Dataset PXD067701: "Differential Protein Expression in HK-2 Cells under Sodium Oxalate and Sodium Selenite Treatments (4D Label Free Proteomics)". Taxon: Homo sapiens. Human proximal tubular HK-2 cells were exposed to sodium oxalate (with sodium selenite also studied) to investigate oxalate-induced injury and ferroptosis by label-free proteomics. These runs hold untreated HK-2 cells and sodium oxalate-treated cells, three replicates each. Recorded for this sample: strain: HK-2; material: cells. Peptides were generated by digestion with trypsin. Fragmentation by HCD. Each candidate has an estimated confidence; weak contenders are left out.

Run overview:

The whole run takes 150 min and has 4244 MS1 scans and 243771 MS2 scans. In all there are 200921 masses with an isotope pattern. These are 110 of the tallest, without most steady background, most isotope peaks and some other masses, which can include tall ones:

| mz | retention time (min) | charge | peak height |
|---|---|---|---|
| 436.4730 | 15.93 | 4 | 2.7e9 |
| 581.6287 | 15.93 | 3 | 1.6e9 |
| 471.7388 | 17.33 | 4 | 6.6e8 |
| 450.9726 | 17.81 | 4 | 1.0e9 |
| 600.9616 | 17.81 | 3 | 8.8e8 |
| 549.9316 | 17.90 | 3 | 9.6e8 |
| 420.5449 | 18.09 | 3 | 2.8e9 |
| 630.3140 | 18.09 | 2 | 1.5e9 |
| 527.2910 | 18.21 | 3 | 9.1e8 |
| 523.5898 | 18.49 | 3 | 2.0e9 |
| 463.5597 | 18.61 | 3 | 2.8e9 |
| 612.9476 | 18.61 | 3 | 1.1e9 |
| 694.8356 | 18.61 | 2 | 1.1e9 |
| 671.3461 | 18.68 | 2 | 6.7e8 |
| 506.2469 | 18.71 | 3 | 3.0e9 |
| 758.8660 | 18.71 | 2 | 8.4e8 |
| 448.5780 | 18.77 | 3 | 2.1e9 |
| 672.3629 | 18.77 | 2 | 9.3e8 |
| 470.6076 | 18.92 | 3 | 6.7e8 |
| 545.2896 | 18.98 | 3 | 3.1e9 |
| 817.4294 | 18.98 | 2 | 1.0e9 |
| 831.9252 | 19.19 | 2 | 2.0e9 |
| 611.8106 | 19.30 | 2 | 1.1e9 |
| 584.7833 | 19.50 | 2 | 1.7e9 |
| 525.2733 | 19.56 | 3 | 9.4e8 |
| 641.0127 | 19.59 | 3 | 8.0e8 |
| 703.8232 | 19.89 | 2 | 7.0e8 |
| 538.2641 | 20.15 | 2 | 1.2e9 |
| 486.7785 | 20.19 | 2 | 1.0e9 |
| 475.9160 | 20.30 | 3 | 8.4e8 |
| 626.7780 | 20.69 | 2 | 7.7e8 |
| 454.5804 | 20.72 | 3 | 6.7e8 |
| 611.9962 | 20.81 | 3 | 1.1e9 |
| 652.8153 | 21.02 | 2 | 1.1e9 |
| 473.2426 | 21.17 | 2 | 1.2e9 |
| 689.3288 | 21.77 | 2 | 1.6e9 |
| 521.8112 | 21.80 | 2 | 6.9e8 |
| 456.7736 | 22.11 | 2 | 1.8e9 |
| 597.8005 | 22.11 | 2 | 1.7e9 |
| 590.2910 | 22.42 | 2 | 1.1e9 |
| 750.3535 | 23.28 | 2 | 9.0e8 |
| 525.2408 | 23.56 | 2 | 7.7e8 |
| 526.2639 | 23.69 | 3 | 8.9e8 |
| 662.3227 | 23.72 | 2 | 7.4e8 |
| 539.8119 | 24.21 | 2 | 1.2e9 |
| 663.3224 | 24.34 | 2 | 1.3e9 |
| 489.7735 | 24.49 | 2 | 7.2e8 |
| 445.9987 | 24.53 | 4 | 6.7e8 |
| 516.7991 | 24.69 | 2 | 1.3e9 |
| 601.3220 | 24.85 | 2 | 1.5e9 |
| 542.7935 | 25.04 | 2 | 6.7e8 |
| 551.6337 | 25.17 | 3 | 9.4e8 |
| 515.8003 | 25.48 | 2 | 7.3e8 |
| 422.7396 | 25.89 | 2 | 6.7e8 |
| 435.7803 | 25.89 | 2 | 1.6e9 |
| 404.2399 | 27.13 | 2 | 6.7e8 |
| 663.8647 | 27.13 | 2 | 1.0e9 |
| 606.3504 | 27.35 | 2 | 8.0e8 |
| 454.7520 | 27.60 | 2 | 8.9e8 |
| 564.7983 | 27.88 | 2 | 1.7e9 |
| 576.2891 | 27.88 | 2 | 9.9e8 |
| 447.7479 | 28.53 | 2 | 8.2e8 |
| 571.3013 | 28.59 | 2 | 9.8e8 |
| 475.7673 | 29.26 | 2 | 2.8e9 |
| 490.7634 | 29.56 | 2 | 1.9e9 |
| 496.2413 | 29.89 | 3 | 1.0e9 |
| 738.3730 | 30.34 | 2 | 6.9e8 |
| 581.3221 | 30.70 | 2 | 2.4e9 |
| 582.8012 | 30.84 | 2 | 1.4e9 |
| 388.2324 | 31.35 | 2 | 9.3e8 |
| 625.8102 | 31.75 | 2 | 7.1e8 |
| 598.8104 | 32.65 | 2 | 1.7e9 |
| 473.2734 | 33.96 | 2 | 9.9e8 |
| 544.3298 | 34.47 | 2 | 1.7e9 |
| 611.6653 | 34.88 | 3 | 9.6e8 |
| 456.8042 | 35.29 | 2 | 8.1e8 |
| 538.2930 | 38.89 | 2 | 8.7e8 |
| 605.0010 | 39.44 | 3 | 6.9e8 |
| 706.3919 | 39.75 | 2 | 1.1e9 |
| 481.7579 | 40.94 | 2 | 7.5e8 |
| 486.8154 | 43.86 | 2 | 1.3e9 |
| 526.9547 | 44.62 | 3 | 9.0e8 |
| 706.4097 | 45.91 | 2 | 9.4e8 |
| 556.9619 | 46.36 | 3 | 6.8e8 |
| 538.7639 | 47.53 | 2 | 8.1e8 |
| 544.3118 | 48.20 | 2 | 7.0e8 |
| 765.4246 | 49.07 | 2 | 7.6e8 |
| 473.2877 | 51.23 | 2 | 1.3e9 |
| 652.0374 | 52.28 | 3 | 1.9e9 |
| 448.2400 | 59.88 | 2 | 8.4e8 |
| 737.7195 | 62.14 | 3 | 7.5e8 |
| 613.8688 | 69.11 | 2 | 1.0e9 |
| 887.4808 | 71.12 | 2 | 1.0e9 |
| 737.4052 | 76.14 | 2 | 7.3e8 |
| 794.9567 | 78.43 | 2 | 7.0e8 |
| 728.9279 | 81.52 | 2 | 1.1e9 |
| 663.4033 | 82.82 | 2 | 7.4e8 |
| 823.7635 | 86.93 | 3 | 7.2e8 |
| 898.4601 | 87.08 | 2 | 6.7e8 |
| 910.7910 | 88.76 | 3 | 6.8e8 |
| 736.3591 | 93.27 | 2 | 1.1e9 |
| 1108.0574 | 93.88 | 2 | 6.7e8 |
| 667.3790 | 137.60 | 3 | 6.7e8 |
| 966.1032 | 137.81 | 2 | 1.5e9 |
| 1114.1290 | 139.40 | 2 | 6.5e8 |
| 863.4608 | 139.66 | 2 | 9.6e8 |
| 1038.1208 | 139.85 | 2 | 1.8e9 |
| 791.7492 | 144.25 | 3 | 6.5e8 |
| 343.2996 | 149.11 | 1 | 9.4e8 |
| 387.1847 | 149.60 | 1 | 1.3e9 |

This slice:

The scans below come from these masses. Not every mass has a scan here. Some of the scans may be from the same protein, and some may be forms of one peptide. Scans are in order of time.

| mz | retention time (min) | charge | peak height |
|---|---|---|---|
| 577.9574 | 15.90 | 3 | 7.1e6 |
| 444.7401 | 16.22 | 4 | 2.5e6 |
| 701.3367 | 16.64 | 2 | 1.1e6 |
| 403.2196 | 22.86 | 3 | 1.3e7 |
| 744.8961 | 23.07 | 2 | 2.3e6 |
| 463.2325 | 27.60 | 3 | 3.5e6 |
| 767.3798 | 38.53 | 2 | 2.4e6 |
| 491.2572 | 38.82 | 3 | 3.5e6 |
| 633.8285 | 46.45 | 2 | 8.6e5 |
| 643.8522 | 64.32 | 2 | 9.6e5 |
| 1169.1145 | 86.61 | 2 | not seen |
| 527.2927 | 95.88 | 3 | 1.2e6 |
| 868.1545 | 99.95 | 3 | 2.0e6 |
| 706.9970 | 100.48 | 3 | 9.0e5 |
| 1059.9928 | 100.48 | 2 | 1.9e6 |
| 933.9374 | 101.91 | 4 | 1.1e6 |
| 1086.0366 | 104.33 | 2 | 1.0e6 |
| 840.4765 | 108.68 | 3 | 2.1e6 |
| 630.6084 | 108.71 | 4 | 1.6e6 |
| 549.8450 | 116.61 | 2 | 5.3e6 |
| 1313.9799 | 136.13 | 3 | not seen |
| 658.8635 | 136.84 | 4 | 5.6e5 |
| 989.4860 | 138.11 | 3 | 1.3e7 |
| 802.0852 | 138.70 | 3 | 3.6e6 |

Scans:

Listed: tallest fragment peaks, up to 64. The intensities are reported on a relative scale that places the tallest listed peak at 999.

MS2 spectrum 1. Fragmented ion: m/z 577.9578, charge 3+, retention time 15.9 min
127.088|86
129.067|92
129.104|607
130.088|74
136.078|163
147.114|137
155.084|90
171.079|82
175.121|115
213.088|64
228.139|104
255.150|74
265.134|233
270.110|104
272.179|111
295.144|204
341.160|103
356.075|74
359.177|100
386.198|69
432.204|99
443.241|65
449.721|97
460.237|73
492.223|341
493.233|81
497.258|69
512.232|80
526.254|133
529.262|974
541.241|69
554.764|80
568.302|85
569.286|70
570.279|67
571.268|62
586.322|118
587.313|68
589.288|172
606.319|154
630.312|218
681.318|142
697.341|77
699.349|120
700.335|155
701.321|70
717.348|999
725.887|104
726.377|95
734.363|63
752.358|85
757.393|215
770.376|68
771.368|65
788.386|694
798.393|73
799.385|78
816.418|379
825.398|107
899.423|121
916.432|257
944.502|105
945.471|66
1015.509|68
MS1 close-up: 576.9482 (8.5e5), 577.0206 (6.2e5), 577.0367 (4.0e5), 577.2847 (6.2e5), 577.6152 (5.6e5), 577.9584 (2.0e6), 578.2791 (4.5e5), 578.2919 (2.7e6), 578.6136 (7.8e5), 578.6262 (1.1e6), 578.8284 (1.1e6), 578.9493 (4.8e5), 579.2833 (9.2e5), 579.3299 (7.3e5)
Interpreted peaks: 175.12 y1; 228.14 internal QV; 255.15 y2-NH3; 265.13 y4^2+; 272.18 y2; 295.14 b5^2+; 359.18 b6^2+; 432.20 y3; 449.72 y8-H2O^2+; 460.24 b4; 512.23 y4-NH3; 529.26 y4; 571.27 b5-H2O; 589.29 b5; 630.31 y5; 699.35 b6-H2O; 701.32 y12^2+; 717.35 b6; 770.38 y7-H2O; 788.39 y7; 798.39 b7-H2O; 799.39 b7-NH3; 816.42 b7; 899.42 y8-NH3; 916.43 y8; 1015.51 b9
Rank 1: KTTEEQVQASTPC[+57.0215]PR
Posterior probability: 0.99
From: Ribosome biogenesis protein BOP1 (BOP1, Q14137)

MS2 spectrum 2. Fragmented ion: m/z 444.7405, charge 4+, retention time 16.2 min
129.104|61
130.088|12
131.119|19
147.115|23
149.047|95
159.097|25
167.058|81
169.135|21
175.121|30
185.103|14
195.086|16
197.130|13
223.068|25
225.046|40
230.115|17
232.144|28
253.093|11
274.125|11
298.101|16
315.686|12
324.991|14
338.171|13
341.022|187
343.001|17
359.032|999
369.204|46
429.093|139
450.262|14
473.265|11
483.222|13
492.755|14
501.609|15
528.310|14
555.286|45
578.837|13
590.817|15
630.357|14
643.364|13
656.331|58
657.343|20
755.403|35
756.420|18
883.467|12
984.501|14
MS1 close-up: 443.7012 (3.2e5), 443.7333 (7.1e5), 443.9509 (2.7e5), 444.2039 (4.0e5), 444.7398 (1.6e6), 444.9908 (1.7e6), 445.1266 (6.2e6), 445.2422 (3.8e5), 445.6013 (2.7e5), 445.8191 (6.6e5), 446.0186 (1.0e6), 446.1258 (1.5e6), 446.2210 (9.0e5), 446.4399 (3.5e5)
Interpreted peaks: 175.12 y1; 185.10 y3^2+; 232.14 y2; 274.13 b2; 338.17 b6-H2O^2+; 369.20 y3; 492.76 y8^2+; 501.61 y13^3+; 555.29 y4; 590.82 y10^2+; 656.33 y5; 755.40 y6; 883.47 y7; 984.50 y8
Rank 1: IC[+57.0215]HGKPVTQVTWHGR
Posterior probability: 0.99
From: Ribosome biogenesis protein BOP1 (BOP1, Q14137)

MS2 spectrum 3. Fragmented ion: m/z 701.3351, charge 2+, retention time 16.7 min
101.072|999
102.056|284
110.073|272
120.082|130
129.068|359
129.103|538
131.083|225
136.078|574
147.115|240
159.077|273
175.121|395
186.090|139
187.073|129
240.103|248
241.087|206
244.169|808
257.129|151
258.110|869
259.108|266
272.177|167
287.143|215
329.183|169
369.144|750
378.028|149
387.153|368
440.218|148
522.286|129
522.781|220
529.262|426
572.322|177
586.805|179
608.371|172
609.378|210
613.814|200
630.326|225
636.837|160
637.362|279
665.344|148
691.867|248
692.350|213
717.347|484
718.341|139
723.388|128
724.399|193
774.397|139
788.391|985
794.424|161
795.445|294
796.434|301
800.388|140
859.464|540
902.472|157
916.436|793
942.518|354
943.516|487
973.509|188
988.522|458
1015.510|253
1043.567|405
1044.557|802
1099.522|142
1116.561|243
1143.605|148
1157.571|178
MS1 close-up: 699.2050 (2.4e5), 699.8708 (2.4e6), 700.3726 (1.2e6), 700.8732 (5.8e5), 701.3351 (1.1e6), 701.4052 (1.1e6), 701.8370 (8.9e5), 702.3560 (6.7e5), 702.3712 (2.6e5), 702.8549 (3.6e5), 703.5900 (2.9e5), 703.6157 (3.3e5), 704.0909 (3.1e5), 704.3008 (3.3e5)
Against scan 1, this peptide measures about 330.20 Da lighter. Recurring here: that scan's y1, y2, y4, y7 and y8. Moved by the same mass: that scan's b6 to 387.15 (b3 here).
Interpreted peaks: 101.07 immonium Q; 102.06 a1; 175.12 y1; 241.09 b2-H2O; 272.18 y2; 369.14 b3-H2O; 387.15 b3; 529.26 y4; 717.35 y6; 788.39 y7; 916.44 y8; 1015.51 y9
Rank 1: EEQVQASTPC[+57.0215]PR
Posterior probability: 0.98
From: Ribosome biogenesis protein BOP1 (BOP1, Q14137)

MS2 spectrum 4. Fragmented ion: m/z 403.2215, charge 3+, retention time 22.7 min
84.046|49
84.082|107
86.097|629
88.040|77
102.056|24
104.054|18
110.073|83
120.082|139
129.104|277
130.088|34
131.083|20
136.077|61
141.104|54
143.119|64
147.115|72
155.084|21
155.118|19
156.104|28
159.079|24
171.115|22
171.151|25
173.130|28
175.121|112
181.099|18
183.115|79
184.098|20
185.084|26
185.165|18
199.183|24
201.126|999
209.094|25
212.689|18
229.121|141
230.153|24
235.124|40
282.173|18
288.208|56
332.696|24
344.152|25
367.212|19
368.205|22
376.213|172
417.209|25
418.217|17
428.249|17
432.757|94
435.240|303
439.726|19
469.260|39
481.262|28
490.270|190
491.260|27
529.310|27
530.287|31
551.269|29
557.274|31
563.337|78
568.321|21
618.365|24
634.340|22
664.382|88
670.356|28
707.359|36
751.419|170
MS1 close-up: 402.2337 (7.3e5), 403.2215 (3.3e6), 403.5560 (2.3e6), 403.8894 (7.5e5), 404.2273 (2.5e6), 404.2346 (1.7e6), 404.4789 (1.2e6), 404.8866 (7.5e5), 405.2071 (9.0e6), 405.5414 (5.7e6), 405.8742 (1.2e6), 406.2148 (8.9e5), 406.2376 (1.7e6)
Interpreted peaks: 84.08 immonium K-NH3; 86.10 immonium L/I; 88.04 a1; 136.08 immonium Y; 175.12 y1; 201.13 a2; 229.12 b2; 230.15 internal TK; 282.17 y4^2+; 332.70 y5^2+; 344.15 b3; 376.21 y6^2+; 418.22 y3-NH3; 432.76 y7^2+; 435.24 y3; 481.26 y8-H2O^2+; 490.27 y8^2+; 563.34 y4; 664.38 y5; 751.42 y6
Rank 1: DLDLSTKPYR
Posterior probability: 0.99
From: Ribosome biogenesis protein BOP1 (BOP1, Q14137)

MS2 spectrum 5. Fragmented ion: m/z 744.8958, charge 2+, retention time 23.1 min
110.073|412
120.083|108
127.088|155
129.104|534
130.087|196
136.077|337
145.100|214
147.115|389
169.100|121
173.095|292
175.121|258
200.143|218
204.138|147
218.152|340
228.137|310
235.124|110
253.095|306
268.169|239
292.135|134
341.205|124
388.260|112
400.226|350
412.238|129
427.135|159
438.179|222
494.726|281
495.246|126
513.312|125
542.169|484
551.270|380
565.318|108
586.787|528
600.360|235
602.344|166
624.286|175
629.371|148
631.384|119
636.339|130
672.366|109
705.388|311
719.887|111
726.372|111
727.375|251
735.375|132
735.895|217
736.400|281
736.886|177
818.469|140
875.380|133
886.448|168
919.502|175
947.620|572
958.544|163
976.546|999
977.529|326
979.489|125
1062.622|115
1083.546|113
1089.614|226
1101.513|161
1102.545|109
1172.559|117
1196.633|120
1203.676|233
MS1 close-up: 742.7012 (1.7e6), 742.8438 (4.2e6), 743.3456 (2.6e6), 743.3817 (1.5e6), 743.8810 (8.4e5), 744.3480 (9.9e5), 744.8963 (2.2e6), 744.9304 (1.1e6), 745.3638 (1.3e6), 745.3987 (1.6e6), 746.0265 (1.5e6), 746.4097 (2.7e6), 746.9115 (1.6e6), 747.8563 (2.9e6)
Interpreted peaks: 110.07 immonium H; 129.10 y1-H2O; 130.09 y1-NH3; 147.12 y1; 200.14 y2-H2O; 218.15 y2; 388.26 y4; 427.14 b3; 438.18 b7^2+; 494.73 b8^2+; 542.17 b4; 551.27 b9^2+; 586.79 b10^2+; 600.36 y11^2+; 735.90 precursor-H2O^2+; 736.40 precursor-H2O^2+ M+1; 947.62 y9; 1062.62 y10; 1101.51 b9; 1172.56 b10
Rank 1: C[+57.0215]EHDPHVLLAVAK
Posterior probability: 0.99
From: Pre-mRNA-processing factor 6 (PRPF6, O94906)

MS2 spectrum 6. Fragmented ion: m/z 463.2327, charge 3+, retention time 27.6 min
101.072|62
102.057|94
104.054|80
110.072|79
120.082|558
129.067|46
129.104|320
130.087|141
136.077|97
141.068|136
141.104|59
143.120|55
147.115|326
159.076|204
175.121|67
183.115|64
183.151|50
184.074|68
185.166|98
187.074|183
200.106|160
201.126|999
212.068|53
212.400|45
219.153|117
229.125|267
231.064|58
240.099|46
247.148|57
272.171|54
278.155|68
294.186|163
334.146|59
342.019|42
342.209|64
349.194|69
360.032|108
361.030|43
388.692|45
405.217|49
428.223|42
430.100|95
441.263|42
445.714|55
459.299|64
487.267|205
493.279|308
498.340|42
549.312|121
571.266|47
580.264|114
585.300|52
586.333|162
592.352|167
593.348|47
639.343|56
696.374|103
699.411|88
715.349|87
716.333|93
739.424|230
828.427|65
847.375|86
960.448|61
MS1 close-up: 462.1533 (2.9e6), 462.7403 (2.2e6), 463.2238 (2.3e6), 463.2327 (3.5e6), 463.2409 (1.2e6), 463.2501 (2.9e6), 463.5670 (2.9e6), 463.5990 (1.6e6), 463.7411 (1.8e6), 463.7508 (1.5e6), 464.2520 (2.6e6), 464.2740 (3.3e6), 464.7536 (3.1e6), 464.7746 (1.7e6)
Interpreted peaks: 101.07 immonium Q; 104.05 immonium M; 110.07 immonium H; 129.10 y1-H2O; 130.09 y1-NH3; 147.12 y1; 201.13 a2; 716.33 y7; 847.38 y8; 960.45 b9
Rank 1: DLAQLMNSSGSHK
Posterior probability: 0.90
From: COP9 signalosome complex subunit 4 (COPS4, Q9BT78)

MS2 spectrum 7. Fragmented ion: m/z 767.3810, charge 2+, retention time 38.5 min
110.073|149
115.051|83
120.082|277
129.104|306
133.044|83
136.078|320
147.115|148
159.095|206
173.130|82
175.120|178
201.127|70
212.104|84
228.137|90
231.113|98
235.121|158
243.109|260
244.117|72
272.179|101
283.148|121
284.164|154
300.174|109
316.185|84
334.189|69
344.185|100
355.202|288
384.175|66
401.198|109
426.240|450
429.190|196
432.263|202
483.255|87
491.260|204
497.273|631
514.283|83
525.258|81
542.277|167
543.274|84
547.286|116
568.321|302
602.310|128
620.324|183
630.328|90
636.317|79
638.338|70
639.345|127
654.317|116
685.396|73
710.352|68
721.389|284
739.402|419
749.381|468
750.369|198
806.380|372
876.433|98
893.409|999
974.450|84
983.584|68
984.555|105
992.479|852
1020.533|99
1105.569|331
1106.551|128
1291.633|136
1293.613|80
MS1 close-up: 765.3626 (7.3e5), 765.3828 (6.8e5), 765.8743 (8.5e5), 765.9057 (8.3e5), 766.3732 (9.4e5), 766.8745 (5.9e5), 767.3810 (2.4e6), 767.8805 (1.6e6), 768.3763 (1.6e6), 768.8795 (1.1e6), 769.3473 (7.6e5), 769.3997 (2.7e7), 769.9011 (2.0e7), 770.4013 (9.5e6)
Interpreted peaks: 115.05 b2; 159.10 immonium W; 175.12 y1; 243.11 b3; 401.20 a4; 429.19 b4; 432.26 y4; 514.28 a5; 525.26 b5-NH3; 542.28 b5; 547.29 y5; 710.35 y13^2+; 806.38 y8; 893.41 y9; 974.45 y10-H2O; 992.48 y10; 1105.57 y11; 1291.63 y12
Rank 1: GGQWLVSGSDDGSLR
Posterior probability: 0.99
From: Ribosome biogenesis protein BOP1 (BOP1, Q14137)

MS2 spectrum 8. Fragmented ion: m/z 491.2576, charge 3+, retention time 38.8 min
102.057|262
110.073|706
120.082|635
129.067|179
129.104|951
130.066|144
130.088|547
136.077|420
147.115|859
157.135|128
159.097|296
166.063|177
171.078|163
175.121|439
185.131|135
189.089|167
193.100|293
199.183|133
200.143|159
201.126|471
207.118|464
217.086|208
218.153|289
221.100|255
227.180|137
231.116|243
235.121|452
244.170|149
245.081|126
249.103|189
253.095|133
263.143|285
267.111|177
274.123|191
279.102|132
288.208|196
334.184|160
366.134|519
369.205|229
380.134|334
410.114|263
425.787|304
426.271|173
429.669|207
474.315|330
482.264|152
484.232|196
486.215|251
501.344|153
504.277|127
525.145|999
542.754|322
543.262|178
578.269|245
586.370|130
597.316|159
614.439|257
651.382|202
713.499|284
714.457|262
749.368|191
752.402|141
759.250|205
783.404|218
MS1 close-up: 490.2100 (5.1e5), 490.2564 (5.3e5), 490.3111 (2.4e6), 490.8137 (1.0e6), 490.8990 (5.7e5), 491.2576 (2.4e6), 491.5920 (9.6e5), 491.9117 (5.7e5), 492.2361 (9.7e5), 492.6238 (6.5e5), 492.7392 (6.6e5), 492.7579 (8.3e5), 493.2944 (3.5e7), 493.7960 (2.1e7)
Compared with scan 5, this peptide measures about 17.03 Da lighter. Shared peaks include scan 5's y1 and y2. Moved by the same mass, divided by the ion's charge: that scan's b3 to 410.11, b4 to 525.15, b7^2+ to 429.67, b8^2+ to 486.22, b9^2+ to 542.75.
Interpreted peaks: 102.06 immonium E; 110.07 immonium H; 129.10 y1-H2O; 130.09 y1-NH3; 147.12 y1; 200.14 y2-H2O; 201.13 y2-NH3; 218.15 y2; 380.13 b6^2+; 410.11 b3; 425.79 y8^2+; 429.67 b7^2+; 474.32 y9^2+; 486.22 b8^2+; 501.34 y5; 525.15 b4; 542.75 b9^2+; 578.27 b10^2+; 614.44 y6; 713.50 y7; 759.25 b6
Rank 1: C[+39.9949]EHDPHVLLAVAK
Posterior probability: 0.70
From: Pre-mRNA-processing factor 6 (PRPF6, O94906), if the peptide is right

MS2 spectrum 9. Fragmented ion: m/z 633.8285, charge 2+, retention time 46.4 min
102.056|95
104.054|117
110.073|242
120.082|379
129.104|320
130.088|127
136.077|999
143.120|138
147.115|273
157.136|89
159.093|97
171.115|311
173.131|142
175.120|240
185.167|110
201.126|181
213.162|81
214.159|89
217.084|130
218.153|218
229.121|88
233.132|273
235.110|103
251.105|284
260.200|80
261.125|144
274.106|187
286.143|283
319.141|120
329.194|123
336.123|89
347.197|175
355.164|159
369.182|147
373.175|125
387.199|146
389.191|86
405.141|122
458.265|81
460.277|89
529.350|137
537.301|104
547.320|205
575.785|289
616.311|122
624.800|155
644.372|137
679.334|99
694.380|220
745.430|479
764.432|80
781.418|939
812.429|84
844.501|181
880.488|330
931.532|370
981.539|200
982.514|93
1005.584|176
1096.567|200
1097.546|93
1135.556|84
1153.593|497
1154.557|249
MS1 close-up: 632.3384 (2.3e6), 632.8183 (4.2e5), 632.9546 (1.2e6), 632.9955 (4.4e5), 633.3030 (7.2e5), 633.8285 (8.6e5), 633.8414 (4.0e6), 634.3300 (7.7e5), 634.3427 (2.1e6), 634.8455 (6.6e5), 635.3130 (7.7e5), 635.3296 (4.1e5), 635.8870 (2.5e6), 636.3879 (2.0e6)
Interpreted peaks: 136.08 immonium Y; 175.12 y1; 286.14 internal DAV; 336.12 b3; 405.14 b4-H2O; 529.35 y5; 644.37 y6; 745.43 y7; 844.50 y8; 931.53 y9
Rank 1: DGYSVTDAVALR
Posterior probability: 0.99
From: Acidic fibroblast growth factor intracellular-binding protein (FIBP, O43427)

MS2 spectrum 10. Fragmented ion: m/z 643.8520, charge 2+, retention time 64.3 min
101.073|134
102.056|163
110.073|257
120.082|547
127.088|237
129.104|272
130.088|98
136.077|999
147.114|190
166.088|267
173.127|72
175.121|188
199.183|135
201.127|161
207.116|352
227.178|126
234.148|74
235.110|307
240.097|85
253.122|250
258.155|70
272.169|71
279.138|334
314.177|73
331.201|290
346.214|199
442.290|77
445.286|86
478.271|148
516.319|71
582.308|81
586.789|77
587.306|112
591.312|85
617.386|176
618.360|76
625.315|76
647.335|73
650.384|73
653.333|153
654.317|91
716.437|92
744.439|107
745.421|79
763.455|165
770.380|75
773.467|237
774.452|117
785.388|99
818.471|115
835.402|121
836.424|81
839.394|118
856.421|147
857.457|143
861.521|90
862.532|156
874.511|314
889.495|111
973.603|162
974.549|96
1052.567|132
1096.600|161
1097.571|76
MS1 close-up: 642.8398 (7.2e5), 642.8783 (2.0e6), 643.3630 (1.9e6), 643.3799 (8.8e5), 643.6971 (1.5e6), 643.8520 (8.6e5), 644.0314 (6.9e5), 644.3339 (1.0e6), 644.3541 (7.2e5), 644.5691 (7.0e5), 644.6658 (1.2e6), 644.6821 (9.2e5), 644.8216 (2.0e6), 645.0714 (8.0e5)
Interpreted peaks: 101.07 immonium Q; 120.08 immonium F; 129.10 y1-H2O; 130.09 y1-NH3; 136.08 immonium Y; 147.11 y1; 207.12 a2; 234.15 y2; 235.11 b2; 314.18 y3-NH3; 331.20 y3; 478.27 y4
Rank 1: YAYALQVFPSK
Posterior probability: 0.90
From: Pre-mRNA-processing factor 6 (PRPF6, O94906)

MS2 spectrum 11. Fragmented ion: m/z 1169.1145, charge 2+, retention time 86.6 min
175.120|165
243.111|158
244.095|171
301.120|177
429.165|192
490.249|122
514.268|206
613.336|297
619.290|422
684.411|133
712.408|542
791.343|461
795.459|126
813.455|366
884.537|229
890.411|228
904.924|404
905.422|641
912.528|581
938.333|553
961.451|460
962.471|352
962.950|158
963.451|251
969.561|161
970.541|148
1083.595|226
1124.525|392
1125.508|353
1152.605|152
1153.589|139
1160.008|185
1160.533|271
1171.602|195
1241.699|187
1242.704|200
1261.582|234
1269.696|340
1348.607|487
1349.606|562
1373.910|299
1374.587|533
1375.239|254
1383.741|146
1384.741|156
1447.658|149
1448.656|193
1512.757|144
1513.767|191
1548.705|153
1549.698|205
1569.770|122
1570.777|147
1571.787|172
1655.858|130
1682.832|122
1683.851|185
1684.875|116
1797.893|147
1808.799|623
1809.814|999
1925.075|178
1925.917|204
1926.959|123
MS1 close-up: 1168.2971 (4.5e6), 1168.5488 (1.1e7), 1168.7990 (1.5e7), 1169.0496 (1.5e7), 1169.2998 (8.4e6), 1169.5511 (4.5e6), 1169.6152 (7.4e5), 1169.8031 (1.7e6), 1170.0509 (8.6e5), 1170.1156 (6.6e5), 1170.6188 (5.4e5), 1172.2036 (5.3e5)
Interpreted peaks: no assignments
Rank 1: no reliable match

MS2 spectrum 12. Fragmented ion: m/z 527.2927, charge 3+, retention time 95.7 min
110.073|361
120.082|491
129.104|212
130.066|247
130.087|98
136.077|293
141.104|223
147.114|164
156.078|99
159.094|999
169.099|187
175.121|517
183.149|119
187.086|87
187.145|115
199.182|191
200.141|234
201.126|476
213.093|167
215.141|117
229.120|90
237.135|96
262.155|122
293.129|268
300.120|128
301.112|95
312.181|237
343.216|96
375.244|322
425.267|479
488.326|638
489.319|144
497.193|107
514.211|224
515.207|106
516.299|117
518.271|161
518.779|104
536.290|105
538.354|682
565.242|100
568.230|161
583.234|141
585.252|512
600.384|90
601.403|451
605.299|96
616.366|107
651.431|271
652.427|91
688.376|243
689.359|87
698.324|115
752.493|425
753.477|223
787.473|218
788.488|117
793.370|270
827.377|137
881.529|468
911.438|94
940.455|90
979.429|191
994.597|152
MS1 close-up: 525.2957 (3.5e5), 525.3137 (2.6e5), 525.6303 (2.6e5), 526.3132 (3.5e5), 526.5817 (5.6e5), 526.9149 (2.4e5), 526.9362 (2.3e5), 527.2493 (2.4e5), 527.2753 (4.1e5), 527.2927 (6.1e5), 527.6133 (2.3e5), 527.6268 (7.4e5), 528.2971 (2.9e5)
Interpreted peaks: 110.07 immonium H; 159.09 immonium W; 175.12 y1; 262.16 y2; 375.24 y3; 488.33 y4; 583.23 b5; 601.40 y5; 787.47 y6; 793.37 b7; 979.43 b8
Rank 1: C[+57.0215]PHSTPLWLLLSR
Posterior probability: 0.99
From: Pre-mRNA-processing factor 6 (PRPF6, O94906)

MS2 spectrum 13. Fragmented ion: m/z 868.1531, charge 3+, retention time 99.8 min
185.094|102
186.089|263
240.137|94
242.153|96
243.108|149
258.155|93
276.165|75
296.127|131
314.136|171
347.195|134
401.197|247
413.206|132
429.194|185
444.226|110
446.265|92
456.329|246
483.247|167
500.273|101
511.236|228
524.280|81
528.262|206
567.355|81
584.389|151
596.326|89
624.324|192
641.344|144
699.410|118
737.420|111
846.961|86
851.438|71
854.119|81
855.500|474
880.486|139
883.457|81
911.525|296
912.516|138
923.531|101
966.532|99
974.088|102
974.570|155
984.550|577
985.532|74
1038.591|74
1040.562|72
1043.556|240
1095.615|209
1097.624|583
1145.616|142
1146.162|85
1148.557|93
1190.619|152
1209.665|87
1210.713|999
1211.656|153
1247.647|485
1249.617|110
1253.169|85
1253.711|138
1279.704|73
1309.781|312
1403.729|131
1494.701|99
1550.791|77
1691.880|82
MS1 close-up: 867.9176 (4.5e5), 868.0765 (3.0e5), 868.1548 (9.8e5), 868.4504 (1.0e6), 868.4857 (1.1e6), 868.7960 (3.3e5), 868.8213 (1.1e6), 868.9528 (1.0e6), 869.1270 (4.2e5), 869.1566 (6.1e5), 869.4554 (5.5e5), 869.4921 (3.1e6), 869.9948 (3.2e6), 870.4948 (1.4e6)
Interpreted peaks: 185.09 b2; 296.13 b3-H2O; 314.14 b3; 413.21 b4; 699.41 y6-H2O; 911.53 y8; 923.53 y16^2+; 1038.59 y18^2+; 1040.56 y9; 1095.62 y19^2+; 1209.67 y21^2+; 1253.17 y22^2+; 1691.88 b15
Rank 1: PSEVNETILRPLNVEPPLTDLQK
Posterior probability: 0.85
From: Cell division cycle 5-like protein (CDC5L, Q99459)

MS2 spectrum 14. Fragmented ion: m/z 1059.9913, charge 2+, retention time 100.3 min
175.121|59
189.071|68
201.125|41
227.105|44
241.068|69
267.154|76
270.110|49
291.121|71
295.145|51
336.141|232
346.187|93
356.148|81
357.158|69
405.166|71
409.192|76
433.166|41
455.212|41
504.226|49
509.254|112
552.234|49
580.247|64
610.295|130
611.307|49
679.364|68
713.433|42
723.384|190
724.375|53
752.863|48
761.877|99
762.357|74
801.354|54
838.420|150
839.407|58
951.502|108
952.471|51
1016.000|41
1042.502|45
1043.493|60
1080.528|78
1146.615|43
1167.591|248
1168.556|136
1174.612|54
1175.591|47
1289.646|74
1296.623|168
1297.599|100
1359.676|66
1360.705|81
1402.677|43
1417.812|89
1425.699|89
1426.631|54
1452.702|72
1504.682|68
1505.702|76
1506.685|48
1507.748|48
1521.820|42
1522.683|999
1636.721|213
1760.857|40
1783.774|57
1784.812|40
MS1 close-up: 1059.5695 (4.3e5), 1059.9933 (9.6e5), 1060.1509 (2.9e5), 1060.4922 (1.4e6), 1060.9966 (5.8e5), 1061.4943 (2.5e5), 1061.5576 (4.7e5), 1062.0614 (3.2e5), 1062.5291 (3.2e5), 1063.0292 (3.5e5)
Interpreted peaks: 175.12 y1; 189.07 b2; 227.11 internal PE; 267.15 internal FF-CO; 295.15 internal FF; 336.14 b3; 346.19 y3; 356.15 internal PEE; 409.19 internal FFN; 509.25 y4; 610.30 y5; 723.38 y6; 752.86 y13-H2O^2+; 761.88 y13^2+; 838.42 y7; 951.50 y8; 1080.53 y9; 1167.59 y10; 1296.62 y11; 1504.68 y13-H2O; 1505.70 y13-NH3
Rank 1: GMFFNPEESELDLTYGNR
Posterior probability: 0.99
From: Glucose-6-phosphate 1-dehydrogenase (G6PD, P11413)

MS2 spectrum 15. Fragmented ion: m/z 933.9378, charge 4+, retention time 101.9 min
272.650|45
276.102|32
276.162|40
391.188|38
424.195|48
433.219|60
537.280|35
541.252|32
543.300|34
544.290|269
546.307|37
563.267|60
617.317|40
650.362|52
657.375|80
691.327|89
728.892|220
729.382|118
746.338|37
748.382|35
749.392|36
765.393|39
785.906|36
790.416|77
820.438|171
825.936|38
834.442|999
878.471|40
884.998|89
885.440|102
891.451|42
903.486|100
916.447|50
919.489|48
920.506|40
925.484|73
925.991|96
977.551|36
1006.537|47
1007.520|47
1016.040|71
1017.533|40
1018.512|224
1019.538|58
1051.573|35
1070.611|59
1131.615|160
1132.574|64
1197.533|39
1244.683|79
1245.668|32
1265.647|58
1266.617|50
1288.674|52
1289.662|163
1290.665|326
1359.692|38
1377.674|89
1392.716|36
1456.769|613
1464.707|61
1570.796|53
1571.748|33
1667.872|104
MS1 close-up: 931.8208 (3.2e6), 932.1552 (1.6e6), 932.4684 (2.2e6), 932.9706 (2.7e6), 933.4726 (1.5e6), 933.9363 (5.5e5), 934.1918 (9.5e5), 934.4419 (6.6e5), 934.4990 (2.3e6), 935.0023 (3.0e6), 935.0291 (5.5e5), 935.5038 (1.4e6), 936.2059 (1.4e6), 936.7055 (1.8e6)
Interpreted peaks: 272.65 y5^2+; 544.29 y5; 657.38 y6; 785.91 y13^2+; 820.44 y7; 1392.72 y12-H2O; 1570.80 y13
Rank 1: QGMSHGELSSEAYNQVWEEC[+57.0215]YSQVLYLPGQSR
Posterior probability: 0.60
From: Cell division cycle 5-like protein (CDC5L, Q99459), if the peptide is right
Looks chimeric with: VTPNPDLLDLVQTADEK, 2+, precursor 934.50. Ions: 391.19 y3; 903.49 y8; 1018.51 y9; 1244.68 y11; 1456.77 y13; 1667.87 y15

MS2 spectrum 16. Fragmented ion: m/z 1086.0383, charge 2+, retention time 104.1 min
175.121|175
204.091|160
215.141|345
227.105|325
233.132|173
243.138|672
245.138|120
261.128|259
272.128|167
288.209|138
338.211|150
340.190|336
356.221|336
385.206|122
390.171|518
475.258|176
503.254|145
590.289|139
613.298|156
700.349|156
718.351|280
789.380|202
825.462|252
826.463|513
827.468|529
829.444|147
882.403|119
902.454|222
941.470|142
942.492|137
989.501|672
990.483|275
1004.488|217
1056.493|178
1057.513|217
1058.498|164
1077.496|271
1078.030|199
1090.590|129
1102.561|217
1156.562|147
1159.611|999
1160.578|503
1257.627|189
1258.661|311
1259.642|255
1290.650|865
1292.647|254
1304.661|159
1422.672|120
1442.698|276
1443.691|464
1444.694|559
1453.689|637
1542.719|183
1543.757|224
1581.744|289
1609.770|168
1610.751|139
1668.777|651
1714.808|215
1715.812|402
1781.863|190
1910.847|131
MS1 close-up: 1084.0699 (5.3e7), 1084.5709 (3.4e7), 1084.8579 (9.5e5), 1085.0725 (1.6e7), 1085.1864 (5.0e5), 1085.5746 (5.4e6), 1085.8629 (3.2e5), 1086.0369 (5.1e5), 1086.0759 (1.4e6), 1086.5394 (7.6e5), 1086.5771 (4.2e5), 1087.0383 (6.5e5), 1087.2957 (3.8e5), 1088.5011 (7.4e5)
Interpreted peaks: 175.12 y1; 233.13 a2; 261.13 b2; 288.21 y2; 340.19 internal PEL; 390.17 b3; 475.26 a4; 503.25 b4; 590.29 b5; 700.35 b6-H2O; 718.35 b6; 789.38 y6; 902.45 y7; 989.50 y8; 1004.49 y17^2+; 1077.50 precursor-NH3^2+; 1102.56 y9; 1159.61 y10; 1290.65 y11; 1453.69 y12; 1581.74 y13; 1668.78 y14; 1781.86 y15
Rank 1: YPELSQYMGLSLNEEEIR
Posterior probability: 0.99
From: Syntenin-1 (SDCBP, O00560)

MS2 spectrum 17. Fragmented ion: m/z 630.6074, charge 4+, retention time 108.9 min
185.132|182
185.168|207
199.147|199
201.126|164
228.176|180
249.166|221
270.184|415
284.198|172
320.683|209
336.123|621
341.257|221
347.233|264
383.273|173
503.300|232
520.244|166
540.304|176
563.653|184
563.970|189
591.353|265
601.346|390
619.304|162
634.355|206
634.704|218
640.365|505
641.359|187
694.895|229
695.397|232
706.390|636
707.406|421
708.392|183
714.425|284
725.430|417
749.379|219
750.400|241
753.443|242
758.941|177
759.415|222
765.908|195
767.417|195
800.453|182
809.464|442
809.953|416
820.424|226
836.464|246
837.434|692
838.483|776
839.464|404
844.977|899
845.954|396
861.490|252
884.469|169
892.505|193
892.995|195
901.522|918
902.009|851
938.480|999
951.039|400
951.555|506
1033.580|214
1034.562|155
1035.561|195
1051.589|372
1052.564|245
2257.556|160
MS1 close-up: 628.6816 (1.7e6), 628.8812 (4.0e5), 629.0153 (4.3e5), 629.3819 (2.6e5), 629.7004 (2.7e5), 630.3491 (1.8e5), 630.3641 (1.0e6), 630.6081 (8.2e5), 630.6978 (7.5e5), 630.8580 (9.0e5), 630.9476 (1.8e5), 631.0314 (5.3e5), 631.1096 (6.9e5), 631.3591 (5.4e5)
Interpreted peaks: 270.18 internal AVV; 284.20 internal LAV; 320.68 y5^2+; 336.12 b3; 383.27 internal LAVV; 503.30 y4; 520.24 b5; 563.65 y15^3+; 601.35 y16^3+; 619.30 b6; 634.36 y17^3+; 640.37 y5; 694.90 y12^2+; 695.40 y12^2+ M+1; 750.40 y13-NH3^2+; 753.44 y6; 758.94 y13^2+; 800.45 y14-H2O^2+; 809.46 y14^2+; 836.46 y15-NH3^2+; 844.98 y15^2+; 892.51 y16-H2O^2+; 893.00 y16-NH3^2+; 901.52 y16^2+; 951.04 y17^2+
Rank 1: GDYLAVVLATQGHTQVLIHQLSR
Posterior probability: 0.90
From: Ribosome biogenesis protein BOP1 (BOP1, Q14137)

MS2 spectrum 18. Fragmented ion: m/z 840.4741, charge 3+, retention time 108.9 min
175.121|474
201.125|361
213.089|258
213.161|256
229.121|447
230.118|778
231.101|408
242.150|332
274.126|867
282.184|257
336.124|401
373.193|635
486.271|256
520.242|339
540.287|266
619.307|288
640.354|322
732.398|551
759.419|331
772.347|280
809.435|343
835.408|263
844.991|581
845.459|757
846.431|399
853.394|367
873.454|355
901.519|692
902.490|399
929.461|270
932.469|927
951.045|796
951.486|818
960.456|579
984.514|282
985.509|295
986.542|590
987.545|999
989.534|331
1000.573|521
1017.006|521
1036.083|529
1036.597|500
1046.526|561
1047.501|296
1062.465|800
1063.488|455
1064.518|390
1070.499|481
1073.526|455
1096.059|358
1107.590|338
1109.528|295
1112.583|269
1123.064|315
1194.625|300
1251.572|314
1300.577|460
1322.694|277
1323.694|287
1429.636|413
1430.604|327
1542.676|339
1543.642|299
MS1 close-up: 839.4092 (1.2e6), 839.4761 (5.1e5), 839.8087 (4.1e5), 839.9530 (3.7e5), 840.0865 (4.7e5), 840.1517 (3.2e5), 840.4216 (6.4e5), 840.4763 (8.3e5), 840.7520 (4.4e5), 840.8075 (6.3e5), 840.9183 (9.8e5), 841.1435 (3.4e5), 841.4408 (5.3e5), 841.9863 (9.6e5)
The same neutral mass as scan 17, in a different charge state and at about the same time. The peaks in common include that scan's b3, b5, b6, y5, y16^2+ and y17^2+.
Interpreted peaks: 175.12 y1; 336.12 b3; 486.27 y4-NH3; 520.24 b5; 619.31 b6; 640.35 y5; 809.44 y14^2+; 901.52 y16^2+; 902.49 b9; 951.05 y17^2+; 1000.57 y18^2+; 1036.08 y19^2+
Rank 1: GDYLAVVLATQGHTQVLIHQLSR
Posterior probability: 0.90
From: Ribosome biogenesis protein BOP1 (BOP1, Q14137)

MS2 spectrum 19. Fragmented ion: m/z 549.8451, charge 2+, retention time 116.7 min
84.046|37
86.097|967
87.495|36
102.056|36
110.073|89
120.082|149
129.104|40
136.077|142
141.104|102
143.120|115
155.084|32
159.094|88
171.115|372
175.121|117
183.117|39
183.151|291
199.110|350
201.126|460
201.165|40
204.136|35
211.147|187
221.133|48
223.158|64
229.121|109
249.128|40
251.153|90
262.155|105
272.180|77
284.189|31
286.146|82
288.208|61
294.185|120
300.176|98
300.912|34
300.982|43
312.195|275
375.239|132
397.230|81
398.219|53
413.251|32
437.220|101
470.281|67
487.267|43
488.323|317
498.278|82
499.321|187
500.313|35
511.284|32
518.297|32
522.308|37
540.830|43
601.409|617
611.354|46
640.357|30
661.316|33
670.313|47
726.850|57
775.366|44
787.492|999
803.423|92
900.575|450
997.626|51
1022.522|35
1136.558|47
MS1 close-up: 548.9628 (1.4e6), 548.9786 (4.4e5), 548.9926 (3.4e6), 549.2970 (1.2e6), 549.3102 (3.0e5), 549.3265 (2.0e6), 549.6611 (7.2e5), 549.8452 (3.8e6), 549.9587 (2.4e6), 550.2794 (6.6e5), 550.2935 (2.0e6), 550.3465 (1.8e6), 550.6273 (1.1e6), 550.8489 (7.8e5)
Against scan 12, this peptide measures about 481.18 Da lighter. Recurring here: scan 12's y1, y2, y3, y4, y5 and y6. Shifted by that mass: that scan's b7 to 312.20 (b3 here).
Interpreted peaks: 86.10 immonium L/I; 159.09 immonium W; 171.12 a2; 175.12 y1; 183.12 internal LS-H2O; 183.15 internal PL-CO; 199.11 b2; 201.13 internal LS; 211.15 internal PL; 262.16 y2; 272.18 internal LW-CO; 294.19 b3-H2O; 300.18 internal LW; 312.20 b3; 375.24 y3; 397.23 internal PLW; 470.28 a4; 488.32 y4; 498.28 b4; 499.32 y8^2+; 601.41 y5; 787.49 y6; 900.58 y7; 997.63 y8
Rank 1: TPLWLLLSR
Posterior probability: 0.99
From: Pre-mRNA-processing factor 6 (PRPF6, O94906)

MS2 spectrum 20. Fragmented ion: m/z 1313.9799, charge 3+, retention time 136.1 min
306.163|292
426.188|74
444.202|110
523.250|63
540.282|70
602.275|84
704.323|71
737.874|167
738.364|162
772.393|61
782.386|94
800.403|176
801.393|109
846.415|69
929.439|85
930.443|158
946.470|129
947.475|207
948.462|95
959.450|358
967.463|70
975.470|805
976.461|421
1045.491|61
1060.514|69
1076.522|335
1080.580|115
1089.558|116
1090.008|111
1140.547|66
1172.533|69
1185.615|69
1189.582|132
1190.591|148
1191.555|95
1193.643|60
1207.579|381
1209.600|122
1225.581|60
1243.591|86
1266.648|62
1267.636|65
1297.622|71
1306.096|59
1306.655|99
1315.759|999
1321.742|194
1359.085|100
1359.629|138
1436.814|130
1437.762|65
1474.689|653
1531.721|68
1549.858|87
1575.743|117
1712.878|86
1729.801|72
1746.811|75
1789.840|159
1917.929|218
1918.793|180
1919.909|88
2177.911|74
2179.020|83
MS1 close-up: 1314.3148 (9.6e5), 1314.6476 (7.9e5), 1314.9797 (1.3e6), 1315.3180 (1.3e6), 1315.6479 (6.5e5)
Interpreted peaks: 306.16 y2; 540.28 internal PGGLNT; 737.87 y14^2+; 846.42 b8; 929.44 b9-H2O; 930.44 b9-NH3; 947.48 b9; 967.46 y19^2+; 975.47 y9; 1076.52 y10; 1189.58 b11-H2O; 1190.59 b11-H2O M+1; 1207.58 b11; 1359.63 y13-H2O; 1474.69 y14; 1575.74 y15; 1729.80 b17-NH3; 1746.81 b17
Rank 1: QTQFGGLNTPYPGGLNTPYPGGM[+15.9949]TPGLMTPGTGELDMR
Posterior probability: 0.75
Runners-up: QTQFGGLNTPYPGGLNTPYPGGMTPGLM[+15.9949]TPGTGELDMR - 0.10
Too few site-determining ions to place the modification firmly.
From: Pre-mRNA-processing factor 6 (PRPF6, O94906)

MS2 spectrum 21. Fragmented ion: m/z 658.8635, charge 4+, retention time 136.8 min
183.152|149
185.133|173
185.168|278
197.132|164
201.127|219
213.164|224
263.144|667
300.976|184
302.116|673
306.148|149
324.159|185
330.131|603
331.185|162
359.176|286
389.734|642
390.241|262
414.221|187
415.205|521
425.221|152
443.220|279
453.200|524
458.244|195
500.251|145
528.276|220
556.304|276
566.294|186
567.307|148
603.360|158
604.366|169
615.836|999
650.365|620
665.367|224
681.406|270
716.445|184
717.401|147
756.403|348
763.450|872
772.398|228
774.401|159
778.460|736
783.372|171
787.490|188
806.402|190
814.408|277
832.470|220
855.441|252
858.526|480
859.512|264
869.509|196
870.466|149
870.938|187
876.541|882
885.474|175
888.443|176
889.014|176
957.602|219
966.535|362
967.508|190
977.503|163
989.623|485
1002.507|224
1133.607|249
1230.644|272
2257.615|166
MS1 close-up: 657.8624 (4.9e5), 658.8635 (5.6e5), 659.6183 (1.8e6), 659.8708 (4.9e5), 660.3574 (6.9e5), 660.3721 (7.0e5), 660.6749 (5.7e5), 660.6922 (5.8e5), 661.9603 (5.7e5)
Interpreted peaks: 185.17 a2; 213.16 b2; 306.15 internal SAF; 324.16 internal PPE; 389.73 y7^2+; 453.20 internal PPEE; 567.31 y10^2+; 615.84 y11^2+; 665.37 y12^2+; 681.41 y6; 772.40 b8; 778.46 y7; 885.47 b9; 1133.61 y10; 1230.64 y11
Rank 1: LVAGSTDQLLSAFVPPEEPPLQPAR
Posterior probability: 0.90
From: Ribosome biogenesis protein BOP1 (BOP1, Q14137)

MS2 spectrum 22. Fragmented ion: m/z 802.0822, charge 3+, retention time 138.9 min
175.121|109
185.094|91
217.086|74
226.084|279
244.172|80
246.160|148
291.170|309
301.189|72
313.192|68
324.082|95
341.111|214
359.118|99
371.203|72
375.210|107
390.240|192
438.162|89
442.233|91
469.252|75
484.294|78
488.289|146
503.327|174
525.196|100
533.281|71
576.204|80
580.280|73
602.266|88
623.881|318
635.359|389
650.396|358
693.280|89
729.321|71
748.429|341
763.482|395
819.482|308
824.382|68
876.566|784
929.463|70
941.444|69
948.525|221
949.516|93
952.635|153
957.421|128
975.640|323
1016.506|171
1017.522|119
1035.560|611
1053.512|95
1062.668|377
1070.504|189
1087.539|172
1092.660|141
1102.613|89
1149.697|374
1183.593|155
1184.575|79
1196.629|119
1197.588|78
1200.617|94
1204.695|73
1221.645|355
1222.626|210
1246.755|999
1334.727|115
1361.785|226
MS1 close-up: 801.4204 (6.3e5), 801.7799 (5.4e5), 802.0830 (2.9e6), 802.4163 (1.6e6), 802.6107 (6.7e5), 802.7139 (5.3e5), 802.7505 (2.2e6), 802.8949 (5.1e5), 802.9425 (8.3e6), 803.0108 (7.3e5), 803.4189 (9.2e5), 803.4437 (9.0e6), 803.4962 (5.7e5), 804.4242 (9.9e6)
Interpreted peaks: 175.12 y1; 246.16 y2; 313.19 b3; 442.23 b4; 488.29 y4; 602.27 b5; 635.36 y5; 819.48 y7; 948.53 y8; 957.42 b9; 1035.56 y9; 1070.50 b10; 1183.59 b11; 1221.65 y10; 1334.73 y11
Rank 1: ALQEC[+57.0215]PNSGILWSEAIFLEAR
Posterior probability: 0.99
From: Pre-mRNA-processing factor 6 (PRPF6, O94906)

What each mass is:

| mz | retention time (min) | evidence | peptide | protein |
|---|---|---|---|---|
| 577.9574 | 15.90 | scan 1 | KTTEEQVQASTPC[+57.0215]PR | BOP1 |
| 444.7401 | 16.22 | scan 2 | IC[+57.0215]HGKPVTQVTWHGR | BOP1 |
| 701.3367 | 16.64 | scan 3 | EEQVQASTPC[+57.0215]PR | BOP1 |
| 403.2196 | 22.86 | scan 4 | DLDLSTKPYR | BOP1 |
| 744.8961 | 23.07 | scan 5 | C[+57.0215]EHDPHVLLAVAK | PRPF6 |
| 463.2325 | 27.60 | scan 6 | DLAQLMNSSGSHK | COPS4 |
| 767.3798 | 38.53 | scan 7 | GGQWLVSGSDDGSLR | BOP1 |
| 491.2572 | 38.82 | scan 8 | C[+39.9949]EHDPHVLLAVAK (uncertain) | PRPF6, if the peptide is right |
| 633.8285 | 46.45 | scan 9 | DGYSVTDAVALR | FIBP |
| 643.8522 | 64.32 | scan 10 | YAYALQVFPSK | PRPF6 |
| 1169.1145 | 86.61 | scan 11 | no label | - |
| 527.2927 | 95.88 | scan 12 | C[+57.0215]PHSTPLWLLLSR | PRPF6 |
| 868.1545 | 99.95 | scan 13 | PSEVNETILRPLNVEPPLTDLQK | CDC5L |
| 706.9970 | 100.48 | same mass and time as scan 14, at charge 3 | GMFFNPEESELDLTYGNR | G6PD |
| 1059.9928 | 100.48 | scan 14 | GMFFNPEESELDLTYGNR | G6PD |
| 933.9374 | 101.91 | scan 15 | QGMSHGELSSEAYNQVWEEC[+57.0215]YSQVLYLPGQSR (uncertain) | CDC5L, if the peptide is right |
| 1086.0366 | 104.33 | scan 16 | YPELSQYMGLSLNEEEIR | SDCBP |
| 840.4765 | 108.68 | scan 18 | GDYLAVVLATQGHTQVLIHQLSR | BOP1 |
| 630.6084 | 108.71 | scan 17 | GDYLAVVLATQGHTQVLIHQLSR | BOP1 |
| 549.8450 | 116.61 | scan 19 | TPLWLLLSR | PRPF6 |
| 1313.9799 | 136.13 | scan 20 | QTQFGGLNTPYPGGLNTPYPGGM[+15.9949]TPGLMTPGTGELDMR (site uncertain) | PRPF6 |
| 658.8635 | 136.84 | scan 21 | LVAGSTDQLLSAFVPPEEPPLQPAR | BOP1 |
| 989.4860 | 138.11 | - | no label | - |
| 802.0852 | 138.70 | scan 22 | ALQEC[+57.0215]PNSGILWSEAIFLEAR | PRPF6 |

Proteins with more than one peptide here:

- Scans 1, 2, 3, 4, 7, 17, 18 and 21: 7 peptides of Ribosome biogenesis protein BOP1 (BOP1, Q14137). These scans cover residues 96-110, 424-438, 490-514, 531-568 and 648-657 of its 746 residues.
- Scans 5, 10, 12, 19, 20 and 22: 6 peptides of Pre-mRNA-processing factor 6 (PRPF6, O94906). These scans cover residues 204-241, 563-573, 739-751, 803-823 and 837-849 of its 941 residues. Scan 8 may belong here too.